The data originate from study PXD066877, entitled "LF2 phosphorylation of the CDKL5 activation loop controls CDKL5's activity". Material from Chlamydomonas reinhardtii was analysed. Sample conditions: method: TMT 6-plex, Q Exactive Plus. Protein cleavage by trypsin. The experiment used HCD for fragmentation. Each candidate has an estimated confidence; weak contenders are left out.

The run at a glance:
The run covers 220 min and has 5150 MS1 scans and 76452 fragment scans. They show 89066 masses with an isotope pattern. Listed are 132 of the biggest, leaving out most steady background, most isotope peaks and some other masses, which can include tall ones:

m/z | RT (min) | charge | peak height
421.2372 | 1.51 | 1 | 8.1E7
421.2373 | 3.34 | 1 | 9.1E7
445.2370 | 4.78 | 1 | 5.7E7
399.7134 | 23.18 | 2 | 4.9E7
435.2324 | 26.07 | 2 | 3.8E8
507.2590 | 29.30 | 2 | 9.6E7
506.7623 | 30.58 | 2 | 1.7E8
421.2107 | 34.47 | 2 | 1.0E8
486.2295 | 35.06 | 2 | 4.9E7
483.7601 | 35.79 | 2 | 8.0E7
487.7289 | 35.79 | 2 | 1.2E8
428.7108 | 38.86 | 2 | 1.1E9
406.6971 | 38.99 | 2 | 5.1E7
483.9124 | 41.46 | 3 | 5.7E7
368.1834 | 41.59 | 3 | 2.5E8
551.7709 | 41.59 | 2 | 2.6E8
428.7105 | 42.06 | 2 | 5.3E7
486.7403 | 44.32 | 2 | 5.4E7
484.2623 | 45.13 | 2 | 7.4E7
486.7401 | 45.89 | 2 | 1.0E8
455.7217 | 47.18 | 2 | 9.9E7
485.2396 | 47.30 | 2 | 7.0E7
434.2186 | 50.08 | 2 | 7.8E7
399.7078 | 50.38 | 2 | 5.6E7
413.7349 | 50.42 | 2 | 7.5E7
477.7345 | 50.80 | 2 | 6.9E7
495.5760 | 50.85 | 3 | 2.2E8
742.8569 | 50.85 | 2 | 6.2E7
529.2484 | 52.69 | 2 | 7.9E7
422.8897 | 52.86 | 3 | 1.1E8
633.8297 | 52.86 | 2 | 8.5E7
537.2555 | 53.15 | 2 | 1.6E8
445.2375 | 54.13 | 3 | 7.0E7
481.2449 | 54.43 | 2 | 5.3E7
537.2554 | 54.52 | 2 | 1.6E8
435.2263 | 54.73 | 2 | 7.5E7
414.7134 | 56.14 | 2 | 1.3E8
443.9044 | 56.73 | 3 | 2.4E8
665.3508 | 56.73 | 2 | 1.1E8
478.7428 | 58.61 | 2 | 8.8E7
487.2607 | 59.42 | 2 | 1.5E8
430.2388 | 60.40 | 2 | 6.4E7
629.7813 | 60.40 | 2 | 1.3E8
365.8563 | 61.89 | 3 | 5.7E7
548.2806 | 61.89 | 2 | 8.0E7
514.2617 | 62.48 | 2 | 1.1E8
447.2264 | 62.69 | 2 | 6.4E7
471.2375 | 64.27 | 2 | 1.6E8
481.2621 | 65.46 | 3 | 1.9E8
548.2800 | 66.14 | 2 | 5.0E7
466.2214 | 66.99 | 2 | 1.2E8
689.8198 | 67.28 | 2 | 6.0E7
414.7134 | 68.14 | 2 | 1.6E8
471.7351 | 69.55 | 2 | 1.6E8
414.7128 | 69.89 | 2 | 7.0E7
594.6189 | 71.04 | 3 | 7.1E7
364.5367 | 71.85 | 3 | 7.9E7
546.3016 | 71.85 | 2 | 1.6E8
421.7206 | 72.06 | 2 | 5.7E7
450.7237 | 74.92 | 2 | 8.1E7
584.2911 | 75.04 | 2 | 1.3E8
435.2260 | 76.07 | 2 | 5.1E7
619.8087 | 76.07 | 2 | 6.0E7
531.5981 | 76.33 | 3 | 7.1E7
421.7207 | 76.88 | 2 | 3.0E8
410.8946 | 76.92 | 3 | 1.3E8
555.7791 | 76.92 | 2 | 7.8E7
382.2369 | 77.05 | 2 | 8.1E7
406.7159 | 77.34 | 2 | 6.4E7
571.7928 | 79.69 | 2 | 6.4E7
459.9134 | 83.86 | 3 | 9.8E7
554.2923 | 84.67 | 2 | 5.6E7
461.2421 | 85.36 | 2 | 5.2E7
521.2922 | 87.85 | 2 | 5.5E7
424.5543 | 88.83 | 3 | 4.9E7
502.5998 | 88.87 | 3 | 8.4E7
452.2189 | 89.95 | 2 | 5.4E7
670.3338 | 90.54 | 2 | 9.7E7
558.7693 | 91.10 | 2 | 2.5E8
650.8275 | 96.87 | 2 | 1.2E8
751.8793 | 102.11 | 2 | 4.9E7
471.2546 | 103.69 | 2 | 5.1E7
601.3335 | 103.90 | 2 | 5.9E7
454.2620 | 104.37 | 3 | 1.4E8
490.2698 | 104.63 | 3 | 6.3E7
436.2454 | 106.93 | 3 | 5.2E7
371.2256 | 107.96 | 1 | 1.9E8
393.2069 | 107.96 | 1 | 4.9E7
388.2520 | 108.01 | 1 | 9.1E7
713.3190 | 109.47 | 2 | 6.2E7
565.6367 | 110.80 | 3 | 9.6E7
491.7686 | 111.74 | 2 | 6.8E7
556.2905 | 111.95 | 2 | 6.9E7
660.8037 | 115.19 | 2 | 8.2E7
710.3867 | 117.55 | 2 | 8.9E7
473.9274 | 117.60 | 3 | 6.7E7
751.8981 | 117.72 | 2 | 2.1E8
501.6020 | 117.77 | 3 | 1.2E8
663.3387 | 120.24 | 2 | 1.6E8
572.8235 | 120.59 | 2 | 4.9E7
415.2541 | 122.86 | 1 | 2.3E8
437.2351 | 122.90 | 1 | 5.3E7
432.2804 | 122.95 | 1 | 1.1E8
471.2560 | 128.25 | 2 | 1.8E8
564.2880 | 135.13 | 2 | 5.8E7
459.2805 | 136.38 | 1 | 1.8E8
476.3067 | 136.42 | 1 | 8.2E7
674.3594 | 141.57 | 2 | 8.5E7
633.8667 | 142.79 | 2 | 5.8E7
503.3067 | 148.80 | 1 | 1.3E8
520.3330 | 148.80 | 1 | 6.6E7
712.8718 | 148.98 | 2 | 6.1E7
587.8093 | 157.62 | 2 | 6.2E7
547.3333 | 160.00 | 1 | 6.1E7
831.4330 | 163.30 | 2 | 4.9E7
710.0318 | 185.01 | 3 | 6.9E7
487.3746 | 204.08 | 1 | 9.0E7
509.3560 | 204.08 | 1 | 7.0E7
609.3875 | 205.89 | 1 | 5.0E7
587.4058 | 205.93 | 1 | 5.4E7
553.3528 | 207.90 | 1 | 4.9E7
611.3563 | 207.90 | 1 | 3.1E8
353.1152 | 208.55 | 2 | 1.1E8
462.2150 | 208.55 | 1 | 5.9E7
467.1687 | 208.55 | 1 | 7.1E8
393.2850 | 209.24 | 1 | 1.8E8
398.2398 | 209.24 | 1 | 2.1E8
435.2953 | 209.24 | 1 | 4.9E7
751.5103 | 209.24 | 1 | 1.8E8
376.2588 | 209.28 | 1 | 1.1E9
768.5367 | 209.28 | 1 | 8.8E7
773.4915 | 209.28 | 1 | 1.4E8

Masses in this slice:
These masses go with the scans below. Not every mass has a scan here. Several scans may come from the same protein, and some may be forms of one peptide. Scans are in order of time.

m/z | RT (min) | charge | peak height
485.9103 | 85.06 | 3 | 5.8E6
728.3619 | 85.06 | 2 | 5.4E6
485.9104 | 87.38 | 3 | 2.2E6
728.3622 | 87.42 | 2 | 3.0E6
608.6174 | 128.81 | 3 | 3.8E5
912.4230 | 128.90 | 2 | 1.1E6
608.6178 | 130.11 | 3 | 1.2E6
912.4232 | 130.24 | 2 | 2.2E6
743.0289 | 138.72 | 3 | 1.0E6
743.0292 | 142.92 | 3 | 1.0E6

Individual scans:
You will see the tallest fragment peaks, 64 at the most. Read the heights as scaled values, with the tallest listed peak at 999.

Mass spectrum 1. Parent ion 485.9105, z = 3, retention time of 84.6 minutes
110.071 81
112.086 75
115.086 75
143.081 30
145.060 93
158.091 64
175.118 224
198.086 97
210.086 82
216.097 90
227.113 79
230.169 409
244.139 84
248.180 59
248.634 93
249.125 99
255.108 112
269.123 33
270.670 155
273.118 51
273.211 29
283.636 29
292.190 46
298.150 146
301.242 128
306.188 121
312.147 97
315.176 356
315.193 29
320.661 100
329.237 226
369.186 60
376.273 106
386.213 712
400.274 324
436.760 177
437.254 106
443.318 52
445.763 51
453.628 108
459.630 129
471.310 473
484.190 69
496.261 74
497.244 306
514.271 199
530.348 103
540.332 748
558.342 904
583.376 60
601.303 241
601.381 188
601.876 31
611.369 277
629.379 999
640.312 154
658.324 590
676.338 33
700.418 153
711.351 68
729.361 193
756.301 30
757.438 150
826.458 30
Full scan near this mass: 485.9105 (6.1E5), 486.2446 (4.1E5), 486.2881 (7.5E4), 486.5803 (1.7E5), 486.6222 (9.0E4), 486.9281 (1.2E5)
Putative peptide: (tmt)-VAASAAGSQAAS(ph)R
Chance of being right: 0.99
Fragment matches: 629.38 -> b5; 558.34 -> b4; 540.33 -> b4-H2O; 386.21 -> y4-H3PO4; 658.32 -> y7-H3PO4; 471.31 -> b3; 230.17 -> tag ion; 315.18 -> y3-H3PO4; 400.27 -> b2; 611.37 -> b5-H2O; 601.30 -> y6-H3PO4; 329.24 -> b1; 175.12 -> y1; 514.27 -> y5-H3PO4; 729.36 -> y8-H3PO4; 601.38 -> a5; 700.42 -> b6; 757.44 -> b7; 301.24 -> a1; 255.11 -> internal GSQ-H2O; 530.35 -> a4; 198.09 -> internal SQ-H2O; 145.06 -> internal GS; 216.10 -> internal SQ; 244.14 -> y2-H3PO4; 112.09 -> imm R-NH3; 115.09 -> internal AA-CO; 484.19 -> y4; 158.09 -> y1-NH3; 443.32 -> a3; 273.12 -> internal GSQ; 143.08 -> internal AA; 756.30 -> y7; 826.46 -> b8-H2O

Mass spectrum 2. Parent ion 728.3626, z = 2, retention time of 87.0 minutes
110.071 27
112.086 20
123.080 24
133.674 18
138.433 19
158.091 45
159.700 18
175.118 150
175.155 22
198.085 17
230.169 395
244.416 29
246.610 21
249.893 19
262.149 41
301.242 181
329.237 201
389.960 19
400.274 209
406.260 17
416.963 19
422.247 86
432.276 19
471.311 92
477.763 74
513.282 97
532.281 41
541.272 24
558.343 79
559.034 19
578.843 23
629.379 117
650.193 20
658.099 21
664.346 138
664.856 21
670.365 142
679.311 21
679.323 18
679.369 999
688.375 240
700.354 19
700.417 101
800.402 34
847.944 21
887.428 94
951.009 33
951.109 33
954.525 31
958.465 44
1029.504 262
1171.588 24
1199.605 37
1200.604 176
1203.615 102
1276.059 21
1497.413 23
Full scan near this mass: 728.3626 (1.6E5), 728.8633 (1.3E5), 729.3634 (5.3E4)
The same neutral mass as scan 1, at another charge, but 2 min later. A modification may sit on another residue here, which would move the fragments between the two sites. Recurring here: that scan's b1, b2, b3, b4, b5, b6 and y1.
Putative peptide: (tmt)-VAASAAGS(ph)QAASR
Chance of being right: 0.99
Fragment matches: 679.37 -> precursor-H3PO4^2; 230.17 -> tag ion; 1029.50 -> y12-H3PO4; 400.27 -> b2; 329.24 -> b1; 301.24 -> a1; 175.12 -> y1; 629.38 -> b5; 700.42 -> b6; 887.43 -> y10-H3PO4; 471.31 -> b3; 558.34 -> b4; 158.09 -> y1-NH3; 958.47 -> y11-H3PO4; 262.15 -> y2; 532.28 -> y5; 800.40 -> y9-H3PO4; 954.53 -> b9-H3PO4; 112.09 -> imm R-NH3

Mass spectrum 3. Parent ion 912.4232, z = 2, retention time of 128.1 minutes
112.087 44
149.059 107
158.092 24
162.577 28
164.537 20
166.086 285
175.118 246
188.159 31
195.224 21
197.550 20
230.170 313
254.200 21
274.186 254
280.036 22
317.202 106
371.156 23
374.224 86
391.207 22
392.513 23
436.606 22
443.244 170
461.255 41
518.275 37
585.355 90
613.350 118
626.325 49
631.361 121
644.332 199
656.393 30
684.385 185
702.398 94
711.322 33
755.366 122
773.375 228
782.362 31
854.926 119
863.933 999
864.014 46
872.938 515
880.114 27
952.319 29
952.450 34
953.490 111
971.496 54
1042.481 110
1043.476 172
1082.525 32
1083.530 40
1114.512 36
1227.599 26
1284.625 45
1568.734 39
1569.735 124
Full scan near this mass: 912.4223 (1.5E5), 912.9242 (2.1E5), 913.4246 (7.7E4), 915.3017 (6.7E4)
Putative peptide: (tmt)-SGS(ph)GLAPGDEPSGEVR
Chance of being right: 0.95
Fragment matches: 230.17 -> tag ion; 274.19 -> y2; 175.12 -> y1; 773.38 -> y7; 644.33 -> y6; 684.39 -> b6-H3PO4; 443.24 -> b3-H3PO4; 755.37 -> y7-H2O; 613.35 -> b5-H3PO4; 953.49 -> b9-H3PO4; 1042.48 -> y10; 317.20 -> b1; 374.22 -> b2; 626.33 -> y6-H2O; 112.09 -> imm R-NH3; 1083.53 -> b10-H3PO4+i; 711.32 -> b5; 1082.53 -> b10-H3PO4; 782.36 -> b6; 158.09 -> y1-NH3; 371.16 -> internal EPSG

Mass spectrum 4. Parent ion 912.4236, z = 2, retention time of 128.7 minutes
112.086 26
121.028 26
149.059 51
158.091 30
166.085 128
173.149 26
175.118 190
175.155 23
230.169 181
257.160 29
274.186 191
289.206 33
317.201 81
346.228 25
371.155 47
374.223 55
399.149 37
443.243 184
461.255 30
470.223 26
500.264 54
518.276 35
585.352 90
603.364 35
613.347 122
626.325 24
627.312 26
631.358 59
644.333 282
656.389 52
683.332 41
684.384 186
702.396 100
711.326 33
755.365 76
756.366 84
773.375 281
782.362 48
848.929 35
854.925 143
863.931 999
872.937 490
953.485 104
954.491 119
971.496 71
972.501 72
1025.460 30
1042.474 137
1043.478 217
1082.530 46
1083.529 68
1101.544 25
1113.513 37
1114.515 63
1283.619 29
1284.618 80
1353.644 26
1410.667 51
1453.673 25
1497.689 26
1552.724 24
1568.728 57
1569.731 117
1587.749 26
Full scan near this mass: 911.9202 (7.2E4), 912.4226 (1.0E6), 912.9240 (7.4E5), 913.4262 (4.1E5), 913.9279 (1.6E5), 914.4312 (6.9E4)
Same precursor as scan 3. The peaks in common include that scan's b2, b5, b6, y1, y2, y6, y7 and y10.
Putative peptide: (tmt)-SGS(ph)GLAPGDEPSGEVR
Chance of being right: 0.99
Fragment matches: 644.33 -> y6; 773.38 -> y7; 274.19 -> y2; 175.12 -> y1; 684.38 -> b6-H3PO4; 443.24 -> b3-H3PO4; 230.17 -> tag ion; 1042.47 -> y10; 613.35 -> b5-H3PO4; 954.49 -> b9-H3PO4+i; 953.49 -> b9-H3PO4; 317.20 -> b1; 755.37 -> y7-H2O; 374.22 -> b2; 500.26 -> b4-H3PO4; 782.36 -> b6; 371.16 -> internal EPSG; 1082.53 -> b10-H3PO4; 683.33 -> a5; 399.15 -> internal PGDE; 1113.51 -> y11; 711.33 -> b5; 289.21 -> a1; 158.09 -> y1-NH3; 257.16 -> y2-NH3; 1283.62 -> y13; 627.31 -> y6-NH3; 112.09 -> imm R-NH3; 470.22 -> internal PSGEV; 346.23 -> a2; 626.33 -> y6-H2O

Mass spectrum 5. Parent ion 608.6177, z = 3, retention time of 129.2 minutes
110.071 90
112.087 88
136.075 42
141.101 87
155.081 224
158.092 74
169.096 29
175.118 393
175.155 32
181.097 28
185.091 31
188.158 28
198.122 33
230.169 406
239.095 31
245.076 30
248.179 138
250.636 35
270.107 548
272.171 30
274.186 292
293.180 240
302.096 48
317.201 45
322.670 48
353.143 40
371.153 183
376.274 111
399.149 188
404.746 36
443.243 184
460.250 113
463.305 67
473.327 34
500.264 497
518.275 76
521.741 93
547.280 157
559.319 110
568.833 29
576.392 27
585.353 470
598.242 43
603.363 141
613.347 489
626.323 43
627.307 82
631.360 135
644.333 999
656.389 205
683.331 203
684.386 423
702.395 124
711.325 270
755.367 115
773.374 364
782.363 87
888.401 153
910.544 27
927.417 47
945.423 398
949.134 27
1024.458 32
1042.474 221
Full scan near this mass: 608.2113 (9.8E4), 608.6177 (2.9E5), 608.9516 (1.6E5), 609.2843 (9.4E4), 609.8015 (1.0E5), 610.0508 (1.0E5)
The same neutral mass as scan 3, at another charge. The peaks in common include scan 3's b1, b5, b6, y1, y2, y6, y7 and y10.
Putative peptide: (tmt)-SGS(ph)GLAPGDEPSGEVR
Chance of being right: 0.98
Fragment matches: 644.33 -> y6; 270.11 -> internal PGD; 500.26 -> b4-H3PO4; 613.35 -> b5-H3PO4; 684.39 -> b6-H3PO4; 230.17 -> tag ion; 945.42 -> y9; 175.12 -> y1; 773.37 -> y7; 274.19 -> y2; 711.33 -> b5; 155.08 -> internal PG; 1042.47 -> y10; 683.33 -> a5; 399.15 -> internal PGDE; 443.24 -> b3-H3PO4; 371.15 -> internal EPSG; 547.28 -> y5; 888.40 -> y8; 755.37 -> y7-H2O; 460.25 -> y4; 521.74 -> y10^2; 112.09 -> imm R-NH3; 782.36 -> b6; 141.10 -> internal AP-CO; 627.31 -> y6-NH3; 158.09 -> y1-NH3; 322.67 -> y6^2; 302.10 -> internal GDE; 927.42 -> y9-H2O; 317.20 -> b1; 626.32 -> y6-H2O; 598.24 -> b4; 1024.46 -> y10-H2O; 185.09 -> internal PS; 245.08 -> internal DE; 169.10 -> internal AP

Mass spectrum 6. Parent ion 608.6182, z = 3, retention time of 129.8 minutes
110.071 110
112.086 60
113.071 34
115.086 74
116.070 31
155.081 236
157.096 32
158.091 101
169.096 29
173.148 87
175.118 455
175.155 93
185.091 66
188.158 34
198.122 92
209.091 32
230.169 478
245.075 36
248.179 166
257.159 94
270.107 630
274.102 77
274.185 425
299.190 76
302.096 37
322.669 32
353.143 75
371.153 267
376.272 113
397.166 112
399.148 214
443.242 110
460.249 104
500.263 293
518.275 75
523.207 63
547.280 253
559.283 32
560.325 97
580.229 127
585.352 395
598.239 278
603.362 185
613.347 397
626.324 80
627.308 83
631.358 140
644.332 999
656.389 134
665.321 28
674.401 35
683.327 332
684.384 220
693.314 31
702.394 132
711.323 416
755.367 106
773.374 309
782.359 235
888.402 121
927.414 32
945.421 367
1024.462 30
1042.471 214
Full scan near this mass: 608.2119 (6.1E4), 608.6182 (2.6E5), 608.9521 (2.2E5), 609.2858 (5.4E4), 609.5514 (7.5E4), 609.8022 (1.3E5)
Same neutral mass as scan 4, in a different charge state. A modification may sit on another residue here, which would move the fragments between the two sites. Recurring here: that scan's b5, b6, y1, y2, y6, y7 and y10.
Putative peptide: (tmt)-S(ph)GSGLAPGDEPSGEVR
Chance of being right: 0.98
Fragment matches: 644.33 -> y6; 270.11 -> internal PGD; 230.17 -> tag ion; 175.12 -> y1; 274.19 -> y2; 711.32 -> b5; 613.35 -> b5-H3PO4; 945.42 -> y9; 683.33 -> a5; 773.37 -> y7; 500.26 -> b4-H3PO4; 598.24 -> b4; 371.15 -> internal EPSG; 547.28 -> y5; 155.08 -> internal PG; 782.36 -> b6; 684.38 -> b6-H3PO4; 399.15 -> internal PGDE; 1042.47 -> y10; 580.23 -> b4-H2O; 888.40 -> y8; 397.17 -> b1; 443.24 -> b3-H3PO4; 755.37 -> y7-H2O; 460.25 -> y4; 158.09 -> y1-NH3; 257.16 -> y2-NH3; 627.31 -> y6-NH3; 626.32 -> y6-H2O; 274.10 -> internal SGE; 185.09 -> internal PS; 523.21 -> b3-H2O; 112.09 -> imm R-NH3; 302.10 -> internal GDE; 245.08 -> internal DE; 322.67 -> y6^2; 157.10 -> internal PS-CO; 927.41 -> y9-H2O; 693.31 -> b5-H2O; 1024.46 -> y10-H2O; 169.10 -> internal AP

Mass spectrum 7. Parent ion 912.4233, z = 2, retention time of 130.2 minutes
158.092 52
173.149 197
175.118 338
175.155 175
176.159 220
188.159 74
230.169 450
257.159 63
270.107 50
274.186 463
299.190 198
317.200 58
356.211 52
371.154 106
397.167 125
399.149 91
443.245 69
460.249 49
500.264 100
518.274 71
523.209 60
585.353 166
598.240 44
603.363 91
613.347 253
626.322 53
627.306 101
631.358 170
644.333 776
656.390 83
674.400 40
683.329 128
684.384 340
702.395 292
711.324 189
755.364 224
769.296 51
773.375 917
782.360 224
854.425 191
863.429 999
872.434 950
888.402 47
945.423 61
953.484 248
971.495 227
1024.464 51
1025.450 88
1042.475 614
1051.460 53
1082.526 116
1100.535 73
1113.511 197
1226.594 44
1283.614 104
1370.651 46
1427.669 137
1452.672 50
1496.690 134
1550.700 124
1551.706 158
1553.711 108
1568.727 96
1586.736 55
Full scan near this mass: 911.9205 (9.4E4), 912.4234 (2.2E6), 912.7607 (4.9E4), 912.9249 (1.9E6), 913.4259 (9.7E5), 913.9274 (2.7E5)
Same precursor as scan 3, but 2 min later. A modification may sit on another residue here, which would move the fragments between the two sites. The peaks in common include scan 3's b5, b6, y1, y2, y6, y7 and y10.
Putative peptide: (tmt)-S(ph)GSGLAPGDEPSGEVR
Chance of being right: 0.99
Fragment matches: 863.43 -> precursor-H3PO4^2; 773.38 -> y7; 644.33 -> y6; 1042.48 -> y10; 274.19 -> y2; 230.17 -> tag ion; 684.38 -> b6-H3PO4; 175.12 -> y1; 613.35 -> b5-H3PO4; 953.48 -> b9-H3PO4; 755.36 -> y7-H2O; 782.36 -> b6; 1113.51 -> y11; 711.32 -> b5; 1427.67 -> y15; 683.33 -> a5; 397.17 -> b1; 1082.53 -> b10-H3PO4; 371.15 -> internal EPSG; 1283.61 -> y13; 627.31 -> y6-NH3; 500.26 -> b4-H3PO4; 399.15 -> internal PGDE; 1025.45 -> y10-NH3; 443.25 -> b3-H3PO4; 257.16 -> y2-NH3; 945.42 -> y9; 523.21 -> b3-H2O; 626.32 -> y6-H2O; 1051.46 -> b9; 158.09 -> y1-NH3; 356.21 -> b2-H3PO4; 1024.46 -> y10-H2O; 270.11 -> internal PGD; 1452.67 -> b14-H3PO4; 460.25 -> y4; 888.40 -> y8; 1370.65 -> y14; 598.24 -> b4; 1226.59 -> y12

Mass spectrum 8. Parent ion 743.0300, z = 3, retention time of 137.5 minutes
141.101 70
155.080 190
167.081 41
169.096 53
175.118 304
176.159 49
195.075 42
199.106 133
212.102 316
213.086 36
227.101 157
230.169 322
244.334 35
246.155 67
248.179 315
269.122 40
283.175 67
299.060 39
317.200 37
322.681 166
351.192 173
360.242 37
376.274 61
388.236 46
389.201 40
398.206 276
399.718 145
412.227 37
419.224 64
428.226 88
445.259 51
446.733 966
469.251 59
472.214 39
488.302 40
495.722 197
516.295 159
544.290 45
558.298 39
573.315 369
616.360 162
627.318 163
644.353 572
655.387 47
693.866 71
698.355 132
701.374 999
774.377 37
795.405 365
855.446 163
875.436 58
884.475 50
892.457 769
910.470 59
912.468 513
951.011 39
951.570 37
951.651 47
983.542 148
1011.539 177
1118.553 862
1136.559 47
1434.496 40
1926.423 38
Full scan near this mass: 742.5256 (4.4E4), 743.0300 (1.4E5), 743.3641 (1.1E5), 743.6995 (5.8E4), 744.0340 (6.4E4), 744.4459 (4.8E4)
Putative peptide: (tmt)-SAGAGAGPGGVPEPPAS(ph)AGPASR
Chance of being right: 0.90
Not ruled out: (tmt)-SAGAGAGPGGVPEPPASAGPAS(ph)R (prob. 0.05)
Fragment matches (top candidate): 701.37 -> b7; 446.73 -> y10-H3PO4^2; 1118.55 -> y12-H3PO4; 892.46 -> y10-H3PO4; 644.35 -> b6; 912.47 -> b10; 573.32 -> b5; 795.41 -> y9-H3PO4; 230.17 -> tag ion; 212.10 -> internal GPG; 175.12 -> y1; 398.21 -> y9-H3PO4^2; 495.72 -> y10^2; 155.08 -> internal GP; 1011.54 -> b11; 855.45 -> b9; 627.32 -> y7-H3PO4; 616.36 -> a6; 516.30 -> b4; 227.10 -> internal PE; 983.54 -> a11; 199.11 -> internal PE-CO; 698.36 -> y8-H3PO4; 141.10 -> internal PA-CO; 469.25 -> y5-H2O; 169.10 -> internal PA; 445.26 -> b3; 884.48 -> a10; 388.24 -> b2; 488.30 -> a4; 269.12 -> internal GPGG; 558.30 -> y6; 360.24 -> a2; 412.23 -> y4-H2O; 317.20 -> b1

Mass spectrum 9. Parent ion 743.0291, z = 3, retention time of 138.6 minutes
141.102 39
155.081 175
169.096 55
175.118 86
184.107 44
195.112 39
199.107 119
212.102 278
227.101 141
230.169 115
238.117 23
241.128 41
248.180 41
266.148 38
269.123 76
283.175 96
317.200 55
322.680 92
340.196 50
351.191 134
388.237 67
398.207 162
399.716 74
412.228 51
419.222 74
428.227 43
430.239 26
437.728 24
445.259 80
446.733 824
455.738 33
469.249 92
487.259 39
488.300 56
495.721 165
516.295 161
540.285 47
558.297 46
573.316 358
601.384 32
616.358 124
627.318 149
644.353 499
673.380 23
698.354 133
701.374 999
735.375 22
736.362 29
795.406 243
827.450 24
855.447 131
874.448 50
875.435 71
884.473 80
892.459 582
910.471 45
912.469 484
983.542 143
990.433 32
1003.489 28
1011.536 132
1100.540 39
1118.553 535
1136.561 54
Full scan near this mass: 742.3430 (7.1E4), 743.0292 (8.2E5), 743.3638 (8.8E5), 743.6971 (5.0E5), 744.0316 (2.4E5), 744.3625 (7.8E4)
Same precursor as scan 8. Recurring here: that scan's b6, b7, b9, b10, b11, y1, y6 and y10^2.
Putative peptide: (tmt)-SAGAGAGPGGVPEPPAS(ph)AGPASR
Chance of being right: 0.98
Fragment matches: 701.37 -> b7; 446.73 -> y10-H3PO4^2; 892.46 -> y10-H3PO4; 1118.55 -> y12-H3PO4; 644.35 -> b6; 912.47 -> b10; 573.32 -> b5; 212.10 -> internal GPG; 795.41 -> y9-H3PO4; 155.08 -> internal GP; 495.72 -> y10^2; 398.21 -> y9-H3PO4^2; 516.30 -> b4; 627.32 -> y7-H3PO4; 983.54 -> a11; 227.10 -> internal PE; 698.35 -> y8-H3PO4; 1011.54 -> b11; 855.45 -> b9; 616.36 -> a6; 199.11 -> internal PE-CO; 230.17 -> tag ion; 469.25 -> y5-H2O; 175.12 -> y1; 884.47 -> a10; 445.26 -> b3; 269.12 -> internal GPGG; 388.24 -> b2; 488.30 -> a4; 317.20 -> b1; 169.10 -> internal PA; 412.23 -> y4-H2O; 540.29 -> y6-H2O; 558.30 -> y6; 195.11 -> internal PP; 487.26 -> y5; 141.10 -> internal PA-CO; 266.15 -> internal PPA; 990.43 -> y10; 430.24 -> y4; 827.45 -> a9; 673.38 -> a7

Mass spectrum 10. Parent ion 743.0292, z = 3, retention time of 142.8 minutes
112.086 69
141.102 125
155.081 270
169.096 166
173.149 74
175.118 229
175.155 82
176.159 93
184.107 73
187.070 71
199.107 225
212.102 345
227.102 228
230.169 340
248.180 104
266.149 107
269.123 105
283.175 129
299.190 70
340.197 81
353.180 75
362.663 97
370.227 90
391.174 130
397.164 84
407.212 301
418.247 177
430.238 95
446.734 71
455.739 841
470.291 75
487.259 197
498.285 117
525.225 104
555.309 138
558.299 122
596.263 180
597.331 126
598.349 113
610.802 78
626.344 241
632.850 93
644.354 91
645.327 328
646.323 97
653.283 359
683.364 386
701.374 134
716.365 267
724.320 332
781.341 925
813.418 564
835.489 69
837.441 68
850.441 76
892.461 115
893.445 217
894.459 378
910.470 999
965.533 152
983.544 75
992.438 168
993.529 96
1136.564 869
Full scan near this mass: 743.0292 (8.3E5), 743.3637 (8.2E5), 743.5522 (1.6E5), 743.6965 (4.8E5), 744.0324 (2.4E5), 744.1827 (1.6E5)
Same precursor as scan 9, but 4 min later. A modification may sit on another residue here, which would move the fragments between the two sites. Recurring here: that scan's y1, y4, y5 and y6.
Putative peptide: (tmt)-S(ph)AGAGAGPGGVPEPPASAGPASR
Chance of being right: 0.99
Fragment matches: 910.47 -> y10; 781.34 -> b7; 1136.56 -> y12; 455.74 -> y10^2; 813.42 -> y9; 683.36 -> b7-H3PO4; 894.46 -> b10-H3PO4; 653.28 -> b5; 212.10 -> internal GPG; 230.17 -> tag ion; 724.32 -> b6; 645.33 -> y7; 407.21 -> y9^2; 155.08 -> internal GP; 716.37 -> y8; 626.34 -> b6-H3PO4; 175.12 -> y1; 227.10 -> internal PE; 199.11 -> internal PE-CO; 893.45 -> y10-NH3; 487.26 -> y5; 596.26 -> b4; 992.44 -> b10; 169.10 -> internal PA; 555.31 -> b5-H3PO4; 141.10 -> internal PA-CO; 558.30 -> y6; 498.29 -> b4-H3PO4; 892.46 -> y10-H2O; 266.15 -> internal PPA; 269.12 -> internal GPGG; 525.23 -> b3; 993.53 -> b11-H3PO4; 430.24 -> y4; 370.23 -> b2-H3PO4; 397.16 -> b1; 353.18 -> internal PPAS; 446.73 -> y10-H2O^2; 112.09 -> imm R-NH3; 837.44 -> b9-H3PO4

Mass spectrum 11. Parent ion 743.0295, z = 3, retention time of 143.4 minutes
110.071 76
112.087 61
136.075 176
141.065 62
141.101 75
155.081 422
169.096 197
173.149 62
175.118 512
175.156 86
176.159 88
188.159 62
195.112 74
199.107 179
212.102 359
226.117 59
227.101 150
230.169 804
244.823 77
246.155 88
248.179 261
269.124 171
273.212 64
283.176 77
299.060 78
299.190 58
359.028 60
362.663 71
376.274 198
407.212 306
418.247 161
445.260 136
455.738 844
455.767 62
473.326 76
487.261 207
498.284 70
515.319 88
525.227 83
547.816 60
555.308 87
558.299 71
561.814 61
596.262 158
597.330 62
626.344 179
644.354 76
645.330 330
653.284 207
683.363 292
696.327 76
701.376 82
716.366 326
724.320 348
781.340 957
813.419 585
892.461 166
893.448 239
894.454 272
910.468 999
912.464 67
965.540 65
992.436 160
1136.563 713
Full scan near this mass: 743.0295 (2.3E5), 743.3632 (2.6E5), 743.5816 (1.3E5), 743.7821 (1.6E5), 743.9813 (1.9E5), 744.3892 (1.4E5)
The same precursor as scan 10. Recurring here: that scan's y6, y7, y8, y9, y9^2, y10, y10^2 and y12.
Putative peptide: (tmt)-S(ph)AGAGAGPGGVPEPPASAGPASR
Chance of being right: 0.99
Fragment matches: 910.47 -> y10; 781.34 -> b7; 455.74 -> y10^2; 230.17 -> tag ion; 1136.56 -> y12; 813.42 -> y9; 175.12 -> y1; 155.08 -> internal GP; 212.10 -> internal GPG; 724.32 -> b6; 645.33 -> y7; 716.37 -> y8; 407.21 -> y9^2; 683.36 -> b7-H3PO4; 894.45 -> b10-H3PO4; 893.45 -> y10-NH3; 487.26 -> y5; 653.28 -> b5; 169.10 -> internal PA; 199.11 -> internal PE-CO; 626.34 -> b6-H3PO4; 269.12 -> internal GPGG; 892.46 -> y10-H2O; 992.44 -> b10; 596.26 -> b4; 227.10 -> internal PE; 555.31 -> b5-H3PO4; 525.23 -> b3; 696.33 -> a6; 141.10 -> internal PA-CO; 195.11 -> internal PP; 558.30 -> y6; 498.28 -> b4-H3PO4; 112.09 -> imm R-NH3; 226.12 -> internal AGP

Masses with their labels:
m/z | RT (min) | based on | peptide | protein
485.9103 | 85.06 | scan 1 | (tmt)-VAASAAGSQAAS(ph)R | Uncharacterized protein (A0A2K3E5Z8)
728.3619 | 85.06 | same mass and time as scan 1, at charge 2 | (tmt)-VAASAAGSQAAS(ph)R | Uncharacterized protein (A0A2K3E5Z8)
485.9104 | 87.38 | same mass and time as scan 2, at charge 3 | (tmt)-VAASAAGS(ph)QAASR | Uncharacterized protein (A0A2K3E5Z8)
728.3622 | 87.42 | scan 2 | (tmt)-VAASAAGS(ph)QAASR | Uncharacterized protein (A0A2K3E5Z8)
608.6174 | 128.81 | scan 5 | (tmt)-SGS(ph)GLAPGDEPSGEVR | Uncharacterized protein (A0A2K3E5Z8)
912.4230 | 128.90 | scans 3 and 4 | (tmt)-SGS(ph)GLAPGDEPSGEVR | Uncharacterized protein (A0A2K3E5Z8)
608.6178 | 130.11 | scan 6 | (tmt)-S(ph)GSGLAPGDEPSGEVR | Uncharacterized protein (A0A2K3E5Z8)
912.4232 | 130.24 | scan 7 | (tmt)-S(ph)GSGLAPGDEPSGEVR | Uncharacterized protein (A0A2K3E5Z8)
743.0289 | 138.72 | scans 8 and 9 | (tmt)-SAGAGAGPGGVPEPPAS(ph)AGPASR | Uncharacterized protein (A0A2K3E5Z8)
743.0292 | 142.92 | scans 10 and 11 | (tmt)-S(ph)AGAGAGPGGVPEPPASAGPASR | Uncharacterized protein (A0A2K3E5Z8)

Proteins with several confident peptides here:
- Scans 1, 2, 3, 4, 5, 6, 7, 8, 9, 10 and 11: 3 peptides of Uncharacterized protein (CHLRE_01g019900v5, A0A2K3E5Z8). These scans cover residues 244-266 and 272-300 of its 799 residues.